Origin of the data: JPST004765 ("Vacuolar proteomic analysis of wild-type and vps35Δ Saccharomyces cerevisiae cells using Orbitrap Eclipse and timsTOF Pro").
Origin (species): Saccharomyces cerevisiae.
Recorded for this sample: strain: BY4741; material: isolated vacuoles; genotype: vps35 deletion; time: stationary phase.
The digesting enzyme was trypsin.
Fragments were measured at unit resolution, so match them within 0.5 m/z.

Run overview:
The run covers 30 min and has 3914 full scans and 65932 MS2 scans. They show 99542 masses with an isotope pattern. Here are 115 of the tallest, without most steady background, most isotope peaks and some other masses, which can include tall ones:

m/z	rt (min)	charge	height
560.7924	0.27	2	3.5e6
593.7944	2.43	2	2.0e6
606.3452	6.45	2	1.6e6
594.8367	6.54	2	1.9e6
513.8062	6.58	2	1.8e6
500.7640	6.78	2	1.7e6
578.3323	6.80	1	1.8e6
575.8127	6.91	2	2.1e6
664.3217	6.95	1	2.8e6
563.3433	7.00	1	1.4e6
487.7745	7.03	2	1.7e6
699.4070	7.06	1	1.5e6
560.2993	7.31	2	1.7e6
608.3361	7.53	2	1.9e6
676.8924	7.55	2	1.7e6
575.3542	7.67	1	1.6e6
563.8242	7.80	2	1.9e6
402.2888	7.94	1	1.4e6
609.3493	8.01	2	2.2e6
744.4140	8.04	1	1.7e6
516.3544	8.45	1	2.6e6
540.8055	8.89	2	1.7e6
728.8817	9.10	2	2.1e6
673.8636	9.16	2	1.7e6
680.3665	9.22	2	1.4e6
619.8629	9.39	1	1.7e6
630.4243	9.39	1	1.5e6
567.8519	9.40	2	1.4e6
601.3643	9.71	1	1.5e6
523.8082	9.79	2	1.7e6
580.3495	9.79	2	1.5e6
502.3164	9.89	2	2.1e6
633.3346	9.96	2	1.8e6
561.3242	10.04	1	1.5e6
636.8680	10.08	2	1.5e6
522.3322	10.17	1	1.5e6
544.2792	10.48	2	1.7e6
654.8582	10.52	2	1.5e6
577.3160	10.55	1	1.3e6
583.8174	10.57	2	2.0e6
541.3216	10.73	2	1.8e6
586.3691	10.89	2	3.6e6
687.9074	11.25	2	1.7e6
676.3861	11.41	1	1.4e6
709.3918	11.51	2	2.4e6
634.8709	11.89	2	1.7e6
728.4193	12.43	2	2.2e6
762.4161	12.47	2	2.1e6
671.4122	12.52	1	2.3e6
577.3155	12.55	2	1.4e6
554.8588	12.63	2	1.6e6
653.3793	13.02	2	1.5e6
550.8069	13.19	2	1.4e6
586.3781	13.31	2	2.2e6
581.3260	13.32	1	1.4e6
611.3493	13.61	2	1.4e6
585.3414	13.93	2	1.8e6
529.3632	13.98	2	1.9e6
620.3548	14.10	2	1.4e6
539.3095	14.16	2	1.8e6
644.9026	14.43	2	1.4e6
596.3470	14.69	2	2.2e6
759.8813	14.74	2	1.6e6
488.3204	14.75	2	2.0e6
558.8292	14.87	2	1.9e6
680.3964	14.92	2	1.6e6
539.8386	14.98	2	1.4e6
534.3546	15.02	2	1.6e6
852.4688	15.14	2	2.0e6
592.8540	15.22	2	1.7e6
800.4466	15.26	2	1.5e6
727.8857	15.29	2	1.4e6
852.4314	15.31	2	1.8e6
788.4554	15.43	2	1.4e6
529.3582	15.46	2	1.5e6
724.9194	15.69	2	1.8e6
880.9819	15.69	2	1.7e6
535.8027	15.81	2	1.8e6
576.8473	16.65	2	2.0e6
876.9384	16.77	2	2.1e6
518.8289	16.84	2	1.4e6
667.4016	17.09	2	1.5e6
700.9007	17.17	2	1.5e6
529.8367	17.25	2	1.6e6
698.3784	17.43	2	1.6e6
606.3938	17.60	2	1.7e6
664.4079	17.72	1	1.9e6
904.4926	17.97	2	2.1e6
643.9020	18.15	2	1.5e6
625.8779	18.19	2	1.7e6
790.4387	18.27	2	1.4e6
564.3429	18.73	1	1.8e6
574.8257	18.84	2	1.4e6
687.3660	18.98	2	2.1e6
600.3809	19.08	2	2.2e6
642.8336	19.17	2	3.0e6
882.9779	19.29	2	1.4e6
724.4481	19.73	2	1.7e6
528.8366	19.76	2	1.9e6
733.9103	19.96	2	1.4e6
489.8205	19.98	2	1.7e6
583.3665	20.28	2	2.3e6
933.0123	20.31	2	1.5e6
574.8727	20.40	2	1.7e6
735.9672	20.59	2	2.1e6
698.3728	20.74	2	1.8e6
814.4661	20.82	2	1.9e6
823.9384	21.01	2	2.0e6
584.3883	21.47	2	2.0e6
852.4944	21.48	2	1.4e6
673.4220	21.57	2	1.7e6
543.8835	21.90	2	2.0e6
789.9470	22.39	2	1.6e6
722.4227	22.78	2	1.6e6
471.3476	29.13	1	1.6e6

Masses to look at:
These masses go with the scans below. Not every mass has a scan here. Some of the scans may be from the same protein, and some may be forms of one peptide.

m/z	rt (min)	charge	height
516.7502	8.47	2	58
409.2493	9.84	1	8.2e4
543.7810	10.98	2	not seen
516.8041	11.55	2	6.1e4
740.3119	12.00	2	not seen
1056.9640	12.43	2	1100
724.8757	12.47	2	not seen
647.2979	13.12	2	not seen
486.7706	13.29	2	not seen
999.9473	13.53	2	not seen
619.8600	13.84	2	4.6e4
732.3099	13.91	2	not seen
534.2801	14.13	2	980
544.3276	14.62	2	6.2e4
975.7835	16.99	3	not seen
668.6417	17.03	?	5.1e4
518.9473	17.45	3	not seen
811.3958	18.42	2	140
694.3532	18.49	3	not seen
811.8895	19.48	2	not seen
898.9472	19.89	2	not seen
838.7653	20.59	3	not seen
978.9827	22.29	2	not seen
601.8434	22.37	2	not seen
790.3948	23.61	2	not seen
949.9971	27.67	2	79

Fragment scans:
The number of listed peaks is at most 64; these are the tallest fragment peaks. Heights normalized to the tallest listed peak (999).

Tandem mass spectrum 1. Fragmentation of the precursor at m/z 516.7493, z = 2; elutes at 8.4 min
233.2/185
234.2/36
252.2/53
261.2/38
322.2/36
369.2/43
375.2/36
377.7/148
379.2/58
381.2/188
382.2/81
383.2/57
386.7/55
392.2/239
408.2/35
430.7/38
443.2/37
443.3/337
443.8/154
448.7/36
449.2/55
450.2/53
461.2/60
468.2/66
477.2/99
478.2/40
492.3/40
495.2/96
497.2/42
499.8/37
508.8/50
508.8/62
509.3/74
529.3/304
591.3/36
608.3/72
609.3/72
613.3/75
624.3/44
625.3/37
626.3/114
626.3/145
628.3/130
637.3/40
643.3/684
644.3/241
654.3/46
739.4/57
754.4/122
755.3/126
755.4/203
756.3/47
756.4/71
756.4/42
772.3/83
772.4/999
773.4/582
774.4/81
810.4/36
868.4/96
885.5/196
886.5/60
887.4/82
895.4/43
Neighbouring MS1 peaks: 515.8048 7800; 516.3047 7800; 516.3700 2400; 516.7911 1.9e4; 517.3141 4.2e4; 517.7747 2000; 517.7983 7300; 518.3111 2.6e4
Ion assignments:
  233.2 a2+
  322.2 y5++
  375.2 y3-NH3+
  386.7 y6++
  392.2 y3+
  443.3 y7++
  529.3 y4+
  613.3 a5+
  624.3 b5-NH3+
  626.3 y5-NH3+
  643.3 y5+
  644.3 y5+ isotope
  754.4 y6-H2O+
  755.4 b6+
  756.3 b6+ isotope
  772.4 y6+
  773.4 y6+ isotope
  868.4 b7-H2O+ or y7-NH3+
  885.5 y7+
  886.5 b7+
Likeliest peptide: FLENHNMK - 0.99
From: Vacuolar membrane protein PEP3 (PEP3, P27801)

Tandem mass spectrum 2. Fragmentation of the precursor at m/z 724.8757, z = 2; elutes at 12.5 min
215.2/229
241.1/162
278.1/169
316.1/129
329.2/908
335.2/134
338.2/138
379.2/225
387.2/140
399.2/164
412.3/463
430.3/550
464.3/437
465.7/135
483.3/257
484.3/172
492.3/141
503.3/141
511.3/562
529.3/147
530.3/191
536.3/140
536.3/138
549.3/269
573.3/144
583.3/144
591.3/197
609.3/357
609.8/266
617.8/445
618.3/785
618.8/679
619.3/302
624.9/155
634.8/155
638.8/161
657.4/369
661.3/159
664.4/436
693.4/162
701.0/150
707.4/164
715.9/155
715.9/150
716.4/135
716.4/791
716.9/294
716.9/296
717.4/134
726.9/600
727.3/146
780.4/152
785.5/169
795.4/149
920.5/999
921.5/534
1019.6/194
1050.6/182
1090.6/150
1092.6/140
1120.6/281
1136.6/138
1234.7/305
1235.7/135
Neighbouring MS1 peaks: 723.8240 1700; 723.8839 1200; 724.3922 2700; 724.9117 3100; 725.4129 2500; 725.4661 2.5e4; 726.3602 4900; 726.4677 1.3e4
Ion assignments:
  215.2 b2+
  329.2 b3+
  379.2 y3+
  412.3 b4-H2O+
  430.3 b4+
  492.3 y4+
  511.3 b5-H2O+
  529.3 b5+
  549.3 y5+
  617.8 y11++
  657.4 b6+
  664.4 y6+
  715.9 parent-H2O++
  785.5 b7+
  920.5 y8+
  921.5 y8+ isotope
  1019.6 y9+
  1120.6 y10+
  1234.7 y11+
  1235.7 y11+ isotope
Likeliest peptide: TLNTVQQDGIMTK - 0.99
From: Isocitrate dehydrogenase [NADP], mitochondrial (IDP1, P21954)

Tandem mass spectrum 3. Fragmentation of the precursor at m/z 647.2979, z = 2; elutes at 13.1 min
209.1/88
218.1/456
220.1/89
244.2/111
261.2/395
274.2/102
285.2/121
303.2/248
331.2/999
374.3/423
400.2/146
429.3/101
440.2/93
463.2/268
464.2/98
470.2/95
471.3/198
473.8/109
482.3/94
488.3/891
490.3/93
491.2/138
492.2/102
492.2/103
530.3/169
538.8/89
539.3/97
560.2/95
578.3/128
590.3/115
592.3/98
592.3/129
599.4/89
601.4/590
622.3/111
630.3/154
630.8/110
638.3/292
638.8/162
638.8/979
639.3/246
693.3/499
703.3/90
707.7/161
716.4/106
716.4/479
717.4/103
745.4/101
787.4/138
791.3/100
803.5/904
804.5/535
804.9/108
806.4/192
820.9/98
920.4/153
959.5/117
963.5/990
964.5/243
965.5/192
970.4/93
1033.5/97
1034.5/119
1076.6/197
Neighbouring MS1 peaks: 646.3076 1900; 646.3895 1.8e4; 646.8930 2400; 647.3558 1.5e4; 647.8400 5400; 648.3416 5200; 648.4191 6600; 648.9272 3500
Ion assignments:
  218.1 b2+
  244.2 y2-NH3+
  261.2 y2+
  303.2 a3+
  331.2 b3+
  374.3 y3+
  463.2 a4+
  471.3 y4-NH3+
  482.3 y8++
  488.3 y4+
  491.2 b4+
  538.8 y9++
  560.2 b5-H2O+
  578.3 b5+
  601.4 y5+
  638.3 parent-H2O++
  693.3 b6+
  716.4 y6+
  717.4 y6+ isotope
  803.5 y7+
  804.5 y7+ isotope
  806.4 b7+
  920.4 b8+
  963.5 y8+
  964.5 y8+ isotope
  1033.5 b9+
  1076.6 y9+
Likeliest peptide: C[Carbamidomethyl]GLC[Carbamidomethyl]SDININK - 0.99
From: Vacuolar membrane protein PEP3 (PEP3, P27801)

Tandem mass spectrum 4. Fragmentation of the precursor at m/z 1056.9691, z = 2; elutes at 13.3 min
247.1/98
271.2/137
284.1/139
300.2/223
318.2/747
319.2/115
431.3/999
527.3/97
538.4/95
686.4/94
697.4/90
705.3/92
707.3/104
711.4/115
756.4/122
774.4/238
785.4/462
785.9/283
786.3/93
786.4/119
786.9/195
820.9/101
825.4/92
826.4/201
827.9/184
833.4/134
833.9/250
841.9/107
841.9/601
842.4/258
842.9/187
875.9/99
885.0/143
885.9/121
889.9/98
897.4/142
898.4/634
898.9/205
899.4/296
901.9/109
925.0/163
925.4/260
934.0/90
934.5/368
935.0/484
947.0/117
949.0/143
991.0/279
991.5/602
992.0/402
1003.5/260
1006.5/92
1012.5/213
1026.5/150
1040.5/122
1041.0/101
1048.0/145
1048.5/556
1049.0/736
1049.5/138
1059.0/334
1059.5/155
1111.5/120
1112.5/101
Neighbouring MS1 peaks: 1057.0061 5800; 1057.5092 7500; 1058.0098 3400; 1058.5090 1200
Ion assignments:
  247.1 y2+
  300.2 y3-H2O+
  318.2 y3+
  431.3 y4+ or b4+
  527.3 y5-NH3+
  697.4 b6+
  756.4 y7-H2O+
  774.4 y7+
  785.4 b14++
  826.4 b7+
  841.9 y15++ or b15++
  897.4 b8+
  898.4 b16++
  1006.5 y18++
  1012.5 b9+
  1048.0 parent-H2O++
  1111.5 b10+
  1112.5 b10+ isotope
Likeliest peptide: TLTDEHEADVNNDDIIANN - 0.99
From: Protein ERP2 (ERP2, P39704)

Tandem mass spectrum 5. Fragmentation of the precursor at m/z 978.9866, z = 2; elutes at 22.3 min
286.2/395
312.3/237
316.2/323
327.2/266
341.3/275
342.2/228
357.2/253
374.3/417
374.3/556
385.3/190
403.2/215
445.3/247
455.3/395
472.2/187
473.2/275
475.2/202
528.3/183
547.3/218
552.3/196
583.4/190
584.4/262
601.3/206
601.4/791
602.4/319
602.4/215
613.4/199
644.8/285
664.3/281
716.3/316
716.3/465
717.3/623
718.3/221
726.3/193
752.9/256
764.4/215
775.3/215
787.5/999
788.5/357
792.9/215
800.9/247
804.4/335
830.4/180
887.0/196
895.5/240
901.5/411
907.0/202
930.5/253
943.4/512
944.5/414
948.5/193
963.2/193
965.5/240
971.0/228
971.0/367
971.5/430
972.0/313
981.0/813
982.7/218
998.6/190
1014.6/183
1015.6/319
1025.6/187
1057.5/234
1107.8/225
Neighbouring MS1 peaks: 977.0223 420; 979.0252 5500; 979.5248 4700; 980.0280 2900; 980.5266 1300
Ion assignments:
  357.2 b4+
  374.3 y3+
  472.2 b5+
  583.4 y5-H2O+
  584.4 y5-NH3+
  601.3 b6+
  601.4 y5+
  602.4 y5+ isotope
  716.3 b7+
  787.5 y6+
  788.5 y6+ isotope
  800.9 y13++
  830.4 b8+
  901.5 y7+
  930.5 y16++
  943.4 b9+
  1014.6 y8+
Likeliest peptide: PASTDEDNLLNWNLNLK - 0.99
From: Vacuolar membrane protein PEP3 (PEP3, P27801)

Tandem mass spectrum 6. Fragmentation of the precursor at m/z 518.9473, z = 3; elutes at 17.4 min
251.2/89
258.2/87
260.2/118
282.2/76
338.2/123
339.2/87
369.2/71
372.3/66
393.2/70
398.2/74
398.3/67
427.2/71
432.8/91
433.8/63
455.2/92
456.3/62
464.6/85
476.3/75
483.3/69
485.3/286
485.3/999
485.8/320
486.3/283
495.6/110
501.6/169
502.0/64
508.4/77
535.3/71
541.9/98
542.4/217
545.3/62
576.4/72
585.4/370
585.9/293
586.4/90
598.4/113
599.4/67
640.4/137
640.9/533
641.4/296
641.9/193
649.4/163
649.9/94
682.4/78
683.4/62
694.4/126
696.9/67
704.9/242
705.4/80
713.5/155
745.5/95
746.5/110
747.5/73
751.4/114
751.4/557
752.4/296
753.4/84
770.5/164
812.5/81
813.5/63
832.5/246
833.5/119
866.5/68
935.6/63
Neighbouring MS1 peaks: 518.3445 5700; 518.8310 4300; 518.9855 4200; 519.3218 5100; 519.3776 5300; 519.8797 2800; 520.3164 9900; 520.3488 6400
Ion assignments:
  258.2 b2+
  260.2 y2+
  369.2 b3-NH3+
  455.2 b4-H2O+
  485.3 y4+
  541.9 y9++
  585.4 y10++
  598.4 y5+
  649.4 y11++
  713.5 y12++
  745.5 y6+
  832.5 y7+
  833.5 y7+ isotope
Likeliest peptide: EQQSLHSFLPQIK - 0.99
From: Vacuolar protein sorting-associated protein 16 (VPS16, Q03308)

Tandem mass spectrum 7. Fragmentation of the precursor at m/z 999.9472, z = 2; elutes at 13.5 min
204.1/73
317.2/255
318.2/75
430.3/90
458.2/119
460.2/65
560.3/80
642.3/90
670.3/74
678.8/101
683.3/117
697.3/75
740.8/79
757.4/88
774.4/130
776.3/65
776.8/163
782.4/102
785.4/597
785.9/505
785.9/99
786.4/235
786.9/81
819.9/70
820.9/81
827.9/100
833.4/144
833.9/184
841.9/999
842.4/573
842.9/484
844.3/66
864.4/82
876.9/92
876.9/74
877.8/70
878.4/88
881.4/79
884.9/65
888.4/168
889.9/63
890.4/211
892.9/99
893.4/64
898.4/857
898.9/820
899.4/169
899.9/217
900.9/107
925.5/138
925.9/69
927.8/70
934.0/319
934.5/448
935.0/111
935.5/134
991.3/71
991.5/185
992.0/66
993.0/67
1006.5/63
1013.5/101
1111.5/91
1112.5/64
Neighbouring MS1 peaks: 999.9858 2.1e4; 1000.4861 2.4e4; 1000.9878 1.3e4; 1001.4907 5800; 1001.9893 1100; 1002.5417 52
Compared with scan 4, this peptide measures about 114.04 Da lighter. Recurring here: scan 4's b6+, b10+ and b16++. Moved by the same mass: scan 4's y3+ to 204.1 (y2+ here).
Ion assignments:
  204.1 y2+
  317.2 y3+
  430.3 y4+
  560.3 b5+
  642.3 y6-H2O+
  670.3 b12++
  697.3 b6+
  757.4 y7-NH3+
  774.4 y7+
  841.9 b15++
  842.4 y15++
  888.4 y8+
  892.9 y16++
  898.4 b16++
  934.0 b17++
  1111.5 b10+
  1112.5 b10+ isotope
Likeliest peptide: TLTDEHEADVNNDDIIAN - 0.99
From: Protein ERP2 (ERP2, P39704)

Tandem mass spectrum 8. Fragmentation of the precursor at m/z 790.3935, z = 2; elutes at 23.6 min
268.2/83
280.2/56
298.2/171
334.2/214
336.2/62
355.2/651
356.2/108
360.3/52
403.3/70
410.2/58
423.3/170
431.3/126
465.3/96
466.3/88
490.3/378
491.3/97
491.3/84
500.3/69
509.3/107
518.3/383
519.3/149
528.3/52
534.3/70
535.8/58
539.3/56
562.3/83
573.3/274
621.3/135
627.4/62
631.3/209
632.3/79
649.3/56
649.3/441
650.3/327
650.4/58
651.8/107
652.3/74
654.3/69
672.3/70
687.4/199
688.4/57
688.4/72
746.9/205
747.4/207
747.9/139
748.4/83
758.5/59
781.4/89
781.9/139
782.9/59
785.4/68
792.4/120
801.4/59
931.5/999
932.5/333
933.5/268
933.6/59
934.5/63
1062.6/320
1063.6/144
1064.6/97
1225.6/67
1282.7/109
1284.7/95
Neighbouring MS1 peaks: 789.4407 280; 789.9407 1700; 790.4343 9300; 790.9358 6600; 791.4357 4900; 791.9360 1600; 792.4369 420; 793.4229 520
Ion assignments:
  280.2 b3-H2O+
  298.2 b3+
  355.2 b4+
  356.2 b4+ isotope
  423.3 y3+
  490.3 a5+
  500.3 b5-H2O+
  518.3 b5+
  519.3 b5+ isotope
  621.3 a6+
  631.3 b6-H2O+
  649.3 b6+
  687.4 y5+
  688.4 y5+ isotope
  746.9 y12++
  781.4 parent-H2O++
  931.5 y7+
  932.5 y7+ isotope
  1062.6 y8+
  1063.6 y8+ isotope
  1225.6 y9+
  1282.7 y10+
Likeliest peptide: SPIGYMPFYTYLK - 0.99
From: Vacuolar protein sorting-associated protein 16 (VPS16, Q03308)

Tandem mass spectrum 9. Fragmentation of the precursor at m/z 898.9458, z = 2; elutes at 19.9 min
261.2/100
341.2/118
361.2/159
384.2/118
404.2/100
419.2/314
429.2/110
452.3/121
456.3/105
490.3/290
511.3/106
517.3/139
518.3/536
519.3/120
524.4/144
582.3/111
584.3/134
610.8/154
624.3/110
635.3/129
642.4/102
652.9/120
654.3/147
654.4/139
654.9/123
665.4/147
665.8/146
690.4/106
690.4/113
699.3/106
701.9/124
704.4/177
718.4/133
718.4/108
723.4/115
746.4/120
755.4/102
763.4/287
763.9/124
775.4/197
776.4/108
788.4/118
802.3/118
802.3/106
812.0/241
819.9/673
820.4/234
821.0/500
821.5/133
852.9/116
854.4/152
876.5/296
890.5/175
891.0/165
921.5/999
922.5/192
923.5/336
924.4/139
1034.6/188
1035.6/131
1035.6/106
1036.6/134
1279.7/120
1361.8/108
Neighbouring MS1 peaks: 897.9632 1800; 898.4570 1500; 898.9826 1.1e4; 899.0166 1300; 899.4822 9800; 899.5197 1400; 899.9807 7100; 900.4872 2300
Ion assignments:
  404.2 y3+
  419.2 b4+
  490.3 a5+
  518.3 b5+
  519.3 b5+ isotope
  654.3 y5+
  746.4 b7-NH3+
  763.4 b7+
  819.9 y14++
  876.5 b8+
  921.5 y8+
  922.5 y8+ isotope
  1034.6 y9+
  1035.6 y9+ isotope
  1279.7 y11+
  1361.8 y12-NH3+
Likeliest peptide: ASPYVNMIPGLSYQEK - 0.90
From: Vacuolar protein sorting-associated protein 16 (VPS16, Q03308)

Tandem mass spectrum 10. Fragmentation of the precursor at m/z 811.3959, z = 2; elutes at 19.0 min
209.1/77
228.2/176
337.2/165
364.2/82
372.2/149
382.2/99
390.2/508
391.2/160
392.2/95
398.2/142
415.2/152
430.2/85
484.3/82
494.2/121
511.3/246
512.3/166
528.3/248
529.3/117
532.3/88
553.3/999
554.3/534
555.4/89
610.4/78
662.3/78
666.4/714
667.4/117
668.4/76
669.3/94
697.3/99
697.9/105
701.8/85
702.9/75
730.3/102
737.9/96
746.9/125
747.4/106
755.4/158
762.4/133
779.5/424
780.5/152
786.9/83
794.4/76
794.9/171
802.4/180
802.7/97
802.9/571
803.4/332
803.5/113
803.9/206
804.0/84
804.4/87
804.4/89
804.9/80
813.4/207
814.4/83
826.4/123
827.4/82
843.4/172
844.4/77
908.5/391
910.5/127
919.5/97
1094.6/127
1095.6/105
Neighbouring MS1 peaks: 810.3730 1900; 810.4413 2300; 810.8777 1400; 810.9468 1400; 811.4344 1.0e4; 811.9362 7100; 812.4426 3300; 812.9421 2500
Ion assignments:
  228.2 b2+
  372.2 y3-H2O+
  382.2 b4-NH3+
  390.2 y3+
  391.2 y3+ isotope
  511.3 b5-NH3+
  528.3 b5+
  529.3 b5+ isotope
  553.3 y4+
  666.4 y5+
  667.4 y5+ isotope
  669.3 y10++
  697.3 b6-NH3+
  697.9 y11++
  762.4 y6-NH3+
  779.5 y6+
  780.5 y6+ isotope
  802.4 parent-H2O++
  826.4 b7-NH3+
  827.4 b7-NH3+ isotope
  843.4 b7+
  844.4 b7+ isotope
  908.5 y7+
  1094.6 y8+
  1095.6 y8+ isotope
Likeliest peptide: LNGNEWELLYENK - 0.99
From: Vacuolar protein sorting-associated protein 16 (VPS16, Q03308)

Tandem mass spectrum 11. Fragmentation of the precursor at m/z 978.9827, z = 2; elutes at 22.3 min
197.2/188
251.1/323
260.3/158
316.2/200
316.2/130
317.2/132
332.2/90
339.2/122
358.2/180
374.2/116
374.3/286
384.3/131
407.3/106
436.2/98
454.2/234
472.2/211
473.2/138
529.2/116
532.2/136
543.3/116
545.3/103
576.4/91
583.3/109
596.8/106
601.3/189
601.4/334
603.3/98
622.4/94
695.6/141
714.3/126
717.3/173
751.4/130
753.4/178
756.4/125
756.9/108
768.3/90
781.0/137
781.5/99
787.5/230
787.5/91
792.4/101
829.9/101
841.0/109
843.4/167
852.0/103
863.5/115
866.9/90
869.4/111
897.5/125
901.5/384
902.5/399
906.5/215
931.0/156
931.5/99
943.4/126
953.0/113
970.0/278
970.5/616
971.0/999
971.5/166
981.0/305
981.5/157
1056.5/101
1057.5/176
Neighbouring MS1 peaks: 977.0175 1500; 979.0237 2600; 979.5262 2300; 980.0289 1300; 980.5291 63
Same precursor as scan 5 and at about the same time. Shared peaks include scan 5's b5+, b6+, b9+, y3+, y5+, y6+ and y7+.
Ion assignments:
  260.3 y2+
  339.2 b4-H2O+
  374.3 y3+
  454.2 b5-H2O+
  472.2 b5+
  583.3 b6-H2O+
  601.3 b6+
  601.4 y5+
  787.5 y6+
  901.5 y7+
  943.4 b9+
  970.0 parent-H2O++
  1056.5 b10+
Likeliest peptide: PASTDEDNLLNWNLNLK - 0.99
From: Vacuolar membrane protein PEP3 (PEP3, P27801)

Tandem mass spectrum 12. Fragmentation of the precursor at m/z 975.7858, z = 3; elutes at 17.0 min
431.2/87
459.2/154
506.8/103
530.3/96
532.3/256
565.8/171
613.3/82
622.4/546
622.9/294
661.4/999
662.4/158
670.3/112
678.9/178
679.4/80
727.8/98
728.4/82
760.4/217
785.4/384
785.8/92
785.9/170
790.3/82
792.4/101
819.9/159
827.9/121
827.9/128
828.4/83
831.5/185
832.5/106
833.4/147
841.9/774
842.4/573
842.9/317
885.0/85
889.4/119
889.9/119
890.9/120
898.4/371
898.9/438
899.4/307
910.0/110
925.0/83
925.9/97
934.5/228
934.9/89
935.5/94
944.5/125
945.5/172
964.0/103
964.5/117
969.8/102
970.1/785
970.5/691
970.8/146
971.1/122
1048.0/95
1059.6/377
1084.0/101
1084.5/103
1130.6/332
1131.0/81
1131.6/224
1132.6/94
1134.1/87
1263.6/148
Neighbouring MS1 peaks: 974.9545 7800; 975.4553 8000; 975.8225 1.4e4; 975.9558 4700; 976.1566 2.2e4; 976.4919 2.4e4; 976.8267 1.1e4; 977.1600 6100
Compared with scan 4, this peptide measures about 812.41 Da heavier. The peaks in common include that scan's b14++ and b16++. Moved by the same mass: scan 4's y2+ to 1059.6 (y9+ here), y3+ to 1130.6 (y10+ here).
Ion assignments:
  431.2 b4+
  506.8 b9++
  530.3 y9++
  532.3 y4+
  565.8 y10++
  613.3 b11++
  622.4 y11++
  661.4 y5+
  662.4 y5+ isotope
  670.3 b12++
  678.9 y12++
  760.4 y6+
  785.4 b14++
  831.5 y7+
  832.5 y7+ isotope
  841.9 b15++
  889.4 b16-H2O++
  898.4 b16++
  925.0 b17-H2O++
  945.5 y8+
  970.1 parent-H2O+++
  1048.0 b19++
  1059.6 y9+
  1130.6 y10+
Likeliest peptide: TLTDEHEADVNNDDIIANNAVEEIDR - 0.99
From: Protein ERP2 (ERP2, P39704)

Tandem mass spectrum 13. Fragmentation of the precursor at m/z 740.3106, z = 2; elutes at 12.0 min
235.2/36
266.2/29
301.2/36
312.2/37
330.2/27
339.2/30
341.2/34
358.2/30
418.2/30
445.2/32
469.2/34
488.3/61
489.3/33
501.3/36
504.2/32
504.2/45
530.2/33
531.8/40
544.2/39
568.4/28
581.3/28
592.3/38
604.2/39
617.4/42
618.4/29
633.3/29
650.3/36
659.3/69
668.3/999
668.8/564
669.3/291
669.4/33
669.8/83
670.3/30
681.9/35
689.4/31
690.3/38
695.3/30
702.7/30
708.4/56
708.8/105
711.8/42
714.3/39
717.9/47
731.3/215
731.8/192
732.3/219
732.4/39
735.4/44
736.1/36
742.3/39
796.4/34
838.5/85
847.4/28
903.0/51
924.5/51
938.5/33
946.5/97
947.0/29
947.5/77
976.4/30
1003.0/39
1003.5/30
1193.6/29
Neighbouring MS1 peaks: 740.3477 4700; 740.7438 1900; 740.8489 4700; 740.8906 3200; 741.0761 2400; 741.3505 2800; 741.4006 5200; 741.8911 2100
Ion assignments:
  339.2 b4-H2O+
  488.3 y4+
  504.2 b5+
  617.4 y5+
  633.3 b6+
  668.3 y11++
  711.8 y12++
  731.3 parent-H2O++
  732.3 y6+
  847.4 y7+
  976.4 y8+
Likeliest peptide: GSPDM[Oxidation]EDDELLDK - 0.99
From: Vacuolar protein sorting-associated protein 16 (VPS16, Q03308)

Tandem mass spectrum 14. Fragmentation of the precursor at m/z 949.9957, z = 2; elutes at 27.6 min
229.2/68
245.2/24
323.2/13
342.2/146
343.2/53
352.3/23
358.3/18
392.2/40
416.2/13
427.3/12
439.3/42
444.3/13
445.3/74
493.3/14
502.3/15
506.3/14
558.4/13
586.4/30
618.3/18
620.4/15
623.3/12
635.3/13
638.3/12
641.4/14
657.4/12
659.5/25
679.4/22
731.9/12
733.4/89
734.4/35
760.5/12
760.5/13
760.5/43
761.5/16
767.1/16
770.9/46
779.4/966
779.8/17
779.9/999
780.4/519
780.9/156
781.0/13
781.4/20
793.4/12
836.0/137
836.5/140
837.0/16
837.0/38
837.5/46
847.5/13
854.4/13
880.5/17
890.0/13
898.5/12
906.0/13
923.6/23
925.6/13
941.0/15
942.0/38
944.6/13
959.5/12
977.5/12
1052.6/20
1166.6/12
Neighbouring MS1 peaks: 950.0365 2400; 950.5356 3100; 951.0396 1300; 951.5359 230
Ion assignments:
  229.2 b2+
  342.2 b3+
  439.3 b4+
  445.3 y4+
  586.4 b5+
  659.5 y6+
  733.4 b6+
  734.4 b6+ isotope
  760.5 y7+
  761.5 y7+ isotope
  779.4 y13++
  836.0 y14++
  923.6 y8+
  1052.6 y9+
Likeliest peptide: DLLPFFNEYTTIANLK - 0.99
From: Vacuolar membrane protein PEP3 (PEP3, P27801)

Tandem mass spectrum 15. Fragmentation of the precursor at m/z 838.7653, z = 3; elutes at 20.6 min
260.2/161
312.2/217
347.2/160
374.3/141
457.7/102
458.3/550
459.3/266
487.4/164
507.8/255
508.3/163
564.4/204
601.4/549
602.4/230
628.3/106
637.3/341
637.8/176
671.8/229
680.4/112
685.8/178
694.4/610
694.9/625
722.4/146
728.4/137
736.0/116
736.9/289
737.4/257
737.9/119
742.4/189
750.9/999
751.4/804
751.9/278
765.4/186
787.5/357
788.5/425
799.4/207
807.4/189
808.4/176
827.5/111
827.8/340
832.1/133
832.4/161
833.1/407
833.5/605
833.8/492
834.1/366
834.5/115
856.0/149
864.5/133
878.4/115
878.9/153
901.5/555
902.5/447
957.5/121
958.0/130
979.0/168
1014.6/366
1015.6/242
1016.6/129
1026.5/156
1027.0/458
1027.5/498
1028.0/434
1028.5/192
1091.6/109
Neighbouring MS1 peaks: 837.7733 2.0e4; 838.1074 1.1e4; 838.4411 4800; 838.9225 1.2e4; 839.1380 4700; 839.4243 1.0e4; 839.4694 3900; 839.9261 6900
Compared with scan 5, this peptide measures about 557.32 Da heavier. Recurring here: that scan's y3+, y5+, y6+, y7+ and y8+.
Ion assignments:
  260.2 y2+
  312.2 b3-NH3+
  374.3 y3+
  487.4 y4+
  507.8 y8++
  564.4 y9++
  601.4 y5+
  602.4 y5+ isotope
  628.3 b12-H2O++
  637.3 b12++
  694.4 b13++
  750.9 b14++
  787.5 y6+
  807.4 b15++
  833.1 parent-H2O+++
  864.5 b16++
  901.5 y7+
  957.5 b17++
  979.0 y17++
  1014.6 y8+
  1015.6 y8+ isotope
Likeliest peptide: INTTKPASTDEDNLLNWNLNLK - 0.99
From: Vacuolar membrane protein PEP3 (PEP3, P27801)

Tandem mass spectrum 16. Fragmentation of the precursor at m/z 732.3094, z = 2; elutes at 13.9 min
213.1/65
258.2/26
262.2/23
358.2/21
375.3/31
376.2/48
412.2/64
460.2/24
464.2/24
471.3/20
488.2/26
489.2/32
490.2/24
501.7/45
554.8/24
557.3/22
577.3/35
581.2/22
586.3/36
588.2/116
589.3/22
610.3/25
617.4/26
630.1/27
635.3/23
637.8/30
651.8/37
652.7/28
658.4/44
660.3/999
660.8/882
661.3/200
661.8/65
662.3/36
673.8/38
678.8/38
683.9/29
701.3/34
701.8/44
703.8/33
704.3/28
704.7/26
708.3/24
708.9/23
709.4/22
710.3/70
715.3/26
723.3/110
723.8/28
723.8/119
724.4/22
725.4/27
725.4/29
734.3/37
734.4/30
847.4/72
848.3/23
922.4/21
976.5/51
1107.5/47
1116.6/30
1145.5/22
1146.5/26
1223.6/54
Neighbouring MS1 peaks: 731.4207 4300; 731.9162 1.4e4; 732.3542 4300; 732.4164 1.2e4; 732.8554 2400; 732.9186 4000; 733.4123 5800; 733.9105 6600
Relative to scan 13, this peptide measures about 16.00 Da lighter. The peaks in common include scan 13's y5+. Moved by the same mass, divided by the ion's charge: scan 13's b5+ to 488.2, y11++ to 660.3, y12++ to 703.8.
Ion assignments:
  262.2 y2+
  375.3 y3+
  460.2 a5+
  488.2 b5+
  617.4 y5+
  660.3 y11++
  703.8 y12++
  723.3 parent-H2O++
  1107.5 y9+
Likeliest peptide: GSPDMEDDELLDK - 0.99
From: Vacuolar protein sorting-associated protein 16 (VPS16, Q03308)

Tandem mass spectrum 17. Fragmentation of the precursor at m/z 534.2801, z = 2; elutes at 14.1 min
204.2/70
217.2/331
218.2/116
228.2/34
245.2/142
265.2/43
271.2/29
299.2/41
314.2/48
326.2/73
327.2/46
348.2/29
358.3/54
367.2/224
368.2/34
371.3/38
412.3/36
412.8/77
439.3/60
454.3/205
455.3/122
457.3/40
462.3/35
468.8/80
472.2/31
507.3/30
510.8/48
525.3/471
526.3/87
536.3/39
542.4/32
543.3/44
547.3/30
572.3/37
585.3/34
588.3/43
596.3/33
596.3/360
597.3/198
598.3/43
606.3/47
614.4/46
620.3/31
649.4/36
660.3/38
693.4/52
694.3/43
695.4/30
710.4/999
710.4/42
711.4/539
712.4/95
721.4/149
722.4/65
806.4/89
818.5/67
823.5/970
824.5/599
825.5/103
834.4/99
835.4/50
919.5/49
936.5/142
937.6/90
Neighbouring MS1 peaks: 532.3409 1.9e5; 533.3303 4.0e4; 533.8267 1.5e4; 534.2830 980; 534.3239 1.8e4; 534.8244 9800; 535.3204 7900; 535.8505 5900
Ion assignments:
  204.2 y2+
  217.2 a2+
  245.2 b2+
  358.3 b3+
  367.2 y3+
  368.2 y3+ isotope
  412.3 y8++
  454.3 y4+ or b4-H2O+
  468.8 y9++
  472.2 b4+
  507.3 y5-H2O+
  543.3 b5+
  596.3 y6+
  614.4 b6+
  693.4 y7-NH3+
  710.4 y7+
  806.4 y8-NH3+
  823.5 y8+
  824.5 y8+ isotope
  919.5 y9-NH3+
  936.5 y9+
  937.6 y9+ isotope
Likeliest peptide: MLLNAASYGK - 0.99
From: Vacuolar protein sorting-associated protein 16 (VPS16, Q03308)

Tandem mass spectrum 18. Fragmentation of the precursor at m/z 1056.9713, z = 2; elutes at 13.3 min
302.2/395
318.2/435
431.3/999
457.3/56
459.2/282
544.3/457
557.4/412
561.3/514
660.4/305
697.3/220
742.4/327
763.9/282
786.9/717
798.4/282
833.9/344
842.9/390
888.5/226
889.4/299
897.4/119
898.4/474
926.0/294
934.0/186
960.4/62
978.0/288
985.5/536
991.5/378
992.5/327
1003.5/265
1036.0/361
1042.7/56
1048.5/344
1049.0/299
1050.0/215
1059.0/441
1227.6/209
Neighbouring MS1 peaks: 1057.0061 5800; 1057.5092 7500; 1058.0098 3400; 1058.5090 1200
The same precursor as scan 4 and at about the same time. Shared peaks include scan 4's b6+, b8+, b16++ and y3+.
Ion assignments:
  318.2 y3+
  431.3 y4+ or b4+
  544.3 y5+
  697.3 b6+
  798.4 a7+
  888.5 y8+
  897.4 b8+
  898.4 b16++
  934.0 b17++
Likeliest peptide: TLTDEHEADVNNDDIIANN - 0.75; or other - 0.25
From: Protein ERP2 (ERP2, P39704), if the peptide is right

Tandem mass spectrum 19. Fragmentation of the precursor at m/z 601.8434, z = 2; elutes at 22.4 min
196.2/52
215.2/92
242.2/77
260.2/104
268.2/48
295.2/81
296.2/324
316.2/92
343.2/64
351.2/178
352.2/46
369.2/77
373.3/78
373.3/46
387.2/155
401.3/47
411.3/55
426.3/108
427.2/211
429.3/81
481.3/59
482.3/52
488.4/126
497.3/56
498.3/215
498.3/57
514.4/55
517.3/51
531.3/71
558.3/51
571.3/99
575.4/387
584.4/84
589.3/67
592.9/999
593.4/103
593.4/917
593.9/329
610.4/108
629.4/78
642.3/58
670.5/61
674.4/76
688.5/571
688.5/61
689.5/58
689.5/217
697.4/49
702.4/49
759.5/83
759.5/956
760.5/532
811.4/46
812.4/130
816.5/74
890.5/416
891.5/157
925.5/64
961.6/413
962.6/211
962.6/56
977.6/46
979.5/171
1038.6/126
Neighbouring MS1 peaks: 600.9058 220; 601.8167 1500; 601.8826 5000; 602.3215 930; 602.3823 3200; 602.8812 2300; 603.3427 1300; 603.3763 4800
Ion assignments:
  260.2 y2+
  295.2 b3-H2O+
  296.2 b3-NH3+
  373.3 y3+
  426.3 b4-H2O+
  427.2 b4-NH3+
  481.3 y9++
  488.4 y4+
  497.3 b5-H2O+
  498.3 b5-NH3+
  558.3 y5-NH3+
  575.4 y5+
  592.9 parent-H2O++
  610.4 b6-H2O+
  670.5 y6-H2O+
  688.5 y6+
  697.4 b7-H2O+
  759.5 y7+
  760.5 y7+ isotope
  812.4 b8-H2O+
  890.5 y8+
  891.5 y8+ isotope
  925.5 b9-H2O+
  961.6 y9+
  962.6 y9+ isotope
  1038.6 b10-H2O+
Likeliest peptide: QIAMALSDILK - 0.99
From: GTP cyclohydrolase 1 (FOL2, P51601)

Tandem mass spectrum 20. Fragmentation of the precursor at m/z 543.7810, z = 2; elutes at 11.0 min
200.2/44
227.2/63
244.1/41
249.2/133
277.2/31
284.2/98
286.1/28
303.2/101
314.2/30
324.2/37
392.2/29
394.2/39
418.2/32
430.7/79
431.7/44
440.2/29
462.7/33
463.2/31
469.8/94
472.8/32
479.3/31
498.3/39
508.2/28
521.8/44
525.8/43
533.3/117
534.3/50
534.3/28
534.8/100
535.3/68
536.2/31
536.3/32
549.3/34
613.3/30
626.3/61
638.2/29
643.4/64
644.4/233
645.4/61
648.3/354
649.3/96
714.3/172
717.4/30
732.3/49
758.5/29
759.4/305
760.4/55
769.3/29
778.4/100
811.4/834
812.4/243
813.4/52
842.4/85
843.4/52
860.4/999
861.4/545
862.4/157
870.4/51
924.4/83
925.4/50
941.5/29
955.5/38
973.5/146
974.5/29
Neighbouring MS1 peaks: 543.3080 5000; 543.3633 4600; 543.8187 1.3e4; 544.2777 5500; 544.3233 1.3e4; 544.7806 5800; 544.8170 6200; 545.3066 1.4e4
Ion assignments:
  227.2 b2+
  284.2 y2+
  430.7 y7++
  534.8 parent-H2O++
  626.3 y5-H2O+
  644.4 y5+
  645.4 y5+ isotope
  759.4 y6+
  760.4 y6+ isotope
  842.4 y7-H2O+
  860.4 y7+
  861.4 y7+ isotope
  955.5 y8-H2O+
  973.5 y8+
  974.5 y8+ isotope
Likeliest peptide: LITDSSWHK - 0.99
From: Vacuolar protein sorting-associated protein 16 (VPS16, Q03308)

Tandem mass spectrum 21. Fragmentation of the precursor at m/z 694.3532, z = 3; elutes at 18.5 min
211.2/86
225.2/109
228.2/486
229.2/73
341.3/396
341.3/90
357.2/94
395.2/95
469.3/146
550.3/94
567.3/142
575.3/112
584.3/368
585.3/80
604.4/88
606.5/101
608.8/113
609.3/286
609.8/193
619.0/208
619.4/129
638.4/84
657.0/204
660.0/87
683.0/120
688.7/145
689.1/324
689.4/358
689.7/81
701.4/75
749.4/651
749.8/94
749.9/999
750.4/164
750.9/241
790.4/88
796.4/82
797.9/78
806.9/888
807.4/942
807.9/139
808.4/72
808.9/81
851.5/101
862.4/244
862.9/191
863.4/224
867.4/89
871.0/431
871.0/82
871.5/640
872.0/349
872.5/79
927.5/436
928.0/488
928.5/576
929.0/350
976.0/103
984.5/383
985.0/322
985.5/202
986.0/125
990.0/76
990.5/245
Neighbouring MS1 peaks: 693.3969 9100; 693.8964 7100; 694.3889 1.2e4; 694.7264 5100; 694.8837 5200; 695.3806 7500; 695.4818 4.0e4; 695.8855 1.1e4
Ion assignments:
  211.2 b2-NH3+
  228.2 b2+
  341.3 b3+
  469.3 b4+
  567.3 b5-NH3+
  584.3 b5+
  585.3 b5+ isotope
  604.4 y5+
  619.0 y16+++
  688.7 parent-H2O+++
  749.4 y13++
  797.9 y14-H2O++
  806.9 y14++
  871.0 y15++
  927.5 y16++
  984.5 y17++
Likeliest peptide: INLQDPAIVNHFDC[Carbamidomethyl]PLSK - 0.90
From: Vacuolar membrane protein PEP3 (PEP3, P27801)

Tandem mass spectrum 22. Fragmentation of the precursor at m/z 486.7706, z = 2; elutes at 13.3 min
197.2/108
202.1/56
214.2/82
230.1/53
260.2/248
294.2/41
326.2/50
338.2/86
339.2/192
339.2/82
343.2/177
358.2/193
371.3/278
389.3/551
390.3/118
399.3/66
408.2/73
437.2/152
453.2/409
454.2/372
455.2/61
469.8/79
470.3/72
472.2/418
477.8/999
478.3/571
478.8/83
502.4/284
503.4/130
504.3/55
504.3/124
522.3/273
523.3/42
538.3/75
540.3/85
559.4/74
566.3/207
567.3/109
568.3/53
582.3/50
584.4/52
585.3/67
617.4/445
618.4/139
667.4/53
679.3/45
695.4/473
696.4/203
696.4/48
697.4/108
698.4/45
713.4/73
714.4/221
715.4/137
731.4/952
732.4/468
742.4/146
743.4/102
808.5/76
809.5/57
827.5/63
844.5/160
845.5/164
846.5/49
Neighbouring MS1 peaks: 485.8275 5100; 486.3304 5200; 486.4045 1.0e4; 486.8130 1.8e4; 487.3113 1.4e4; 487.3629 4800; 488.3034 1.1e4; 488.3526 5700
Ion assignments:
  214.2 a2+
  260.2 y2+
  338.2 b3-H2O+
  339.2 b3-NH3+
  371.3 y3-H2O+
  389.3 y3+
  390.3 y3+ isotope
  453.2 b4-H2O+
  477.8 parent-H2O++
  502.4 y4+
  503.4 y4+ isotope
  566.3 b5-H2O+
  584.4 b5+
  617.4 y5+
  618.4 y5+ isotope
  695.4 b6-H2O+
  714.4 y6-NH3+
  731.4 y6+
  732.4 y6+ isotope
  808.5 b7-H2O+
  827.5 y7-NH3+
  844.5 y7+
Likeliest peptide: QLNDIELK - 0.99
From: Vacuolar membrane protein PEP3 (PEP3, P27801)

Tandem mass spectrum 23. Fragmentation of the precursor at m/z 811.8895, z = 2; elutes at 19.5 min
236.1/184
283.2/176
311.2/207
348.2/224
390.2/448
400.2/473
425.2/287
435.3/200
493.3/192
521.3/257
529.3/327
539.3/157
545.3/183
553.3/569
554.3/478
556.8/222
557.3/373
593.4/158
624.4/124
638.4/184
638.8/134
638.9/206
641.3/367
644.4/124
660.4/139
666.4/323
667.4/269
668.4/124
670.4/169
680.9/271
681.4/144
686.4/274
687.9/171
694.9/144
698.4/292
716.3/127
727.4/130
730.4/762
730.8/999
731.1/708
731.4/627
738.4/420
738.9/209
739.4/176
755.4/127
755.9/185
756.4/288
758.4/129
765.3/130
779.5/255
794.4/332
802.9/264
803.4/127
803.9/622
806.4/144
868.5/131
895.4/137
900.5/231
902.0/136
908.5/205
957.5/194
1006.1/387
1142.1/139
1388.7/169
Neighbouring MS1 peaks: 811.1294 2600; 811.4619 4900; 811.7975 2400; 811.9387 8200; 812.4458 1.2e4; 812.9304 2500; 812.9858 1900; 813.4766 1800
Relative to scan 10, this peptide measures about 0.99 Da heavier. Recurring here: scan 10's y3+, y4+, y5+, y6+ and y7+.
Ion assignments:
  390.2 y3+
  400.2 b4+
  529.3 b5+
  553.3 y4+
  666.4 y5+
  755.4 y12++
  779.5 y6+
  802.9 parent-H2O++
  908.5 y7+
  957.5 b8+
Likeliest peptide: LN[Deamidated]GNEWELLYENK - 0.75; or LNGN[Deamidated]EWELLYENK - 0.20
The peaks do not settle the modification site.
From: Vacuolar protein sorting-associated protein 16 (VPS16, Q03308)

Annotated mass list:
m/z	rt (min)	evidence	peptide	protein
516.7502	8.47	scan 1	FLENHNMK	PEP3
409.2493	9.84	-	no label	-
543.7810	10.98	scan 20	LITDSSWHK	VPS16
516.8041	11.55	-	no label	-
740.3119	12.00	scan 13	GSPDM[Oxidation]EDDELLDK	VPS16
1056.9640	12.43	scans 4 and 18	TLTDEHEADVNNDDIIANN	ERP2
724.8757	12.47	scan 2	TLNTVQQDGIMTK	IDP1
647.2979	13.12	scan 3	C[Carbamidomethyl]GLC[Carbamidomethyl]SDININK	PEP3
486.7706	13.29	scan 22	QLNDIELK	PEP3
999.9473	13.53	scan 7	TLTDEHEADVNNDDIIAN	ERP2
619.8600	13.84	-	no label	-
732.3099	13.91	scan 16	GSPDMEDDELLDK	VPS16
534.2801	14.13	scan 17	MLLNAASYGK	VPS16
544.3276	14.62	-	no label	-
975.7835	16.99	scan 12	TLTDEHEADVNNDDIIANNAVEEIDR	ERP2
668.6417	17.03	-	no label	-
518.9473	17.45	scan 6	EQQSLHSFLPQIK	VPS16
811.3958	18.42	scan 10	LNGNEWELLYENK	VPS16
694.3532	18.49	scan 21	INLQDPAIVNHFDC[Carbamidomethyl]PLSK	PEP3
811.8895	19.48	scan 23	LN[Deamidated]GNEWELLYENK (site uncertain)	VPS16
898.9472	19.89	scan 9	ASPYVNMIPGLSYQEK	VPS16
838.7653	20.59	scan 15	INTTKPASTDEDNLLNWNLNLK	PEP3
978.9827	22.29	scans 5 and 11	PASTDEDNLLNWNLNLK	PEP3
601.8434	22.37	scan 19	QIAMALSDILK	FOL2
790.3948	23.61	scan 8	SPIGYMPFYTYLK	VPS16
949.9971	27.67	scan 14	DLLPFFNEYTTIANLK	PEP3

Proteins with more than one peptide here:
- Scans 1, 3, 5, 11, 14, 15, 21 and 22: 7 peptides of Vacuolar membrane protein PEP3 (PEP3, P27801). These scans cover residues 41-58, 447-476, 760-775, 781-788 and 891-901 of its 918 residues.
- Scans 4, 7 and 12: 3 peptides of Protein ERP2 (ERP2, P39704). These scans cover residues 126-151 of its 215 residues. Scan 18 may belong here too.
- Scans 6, 8, 9, 10, 13, 16, 17, 20 and 23: 7 peptides of Vacuolar protein sorting-associated protein 16 (VPS16, Q03308). These scans cover residues 134-146, 186-194, 357-366, 452-464, 599-611, 712-724 and 732-747 of its 798 residues.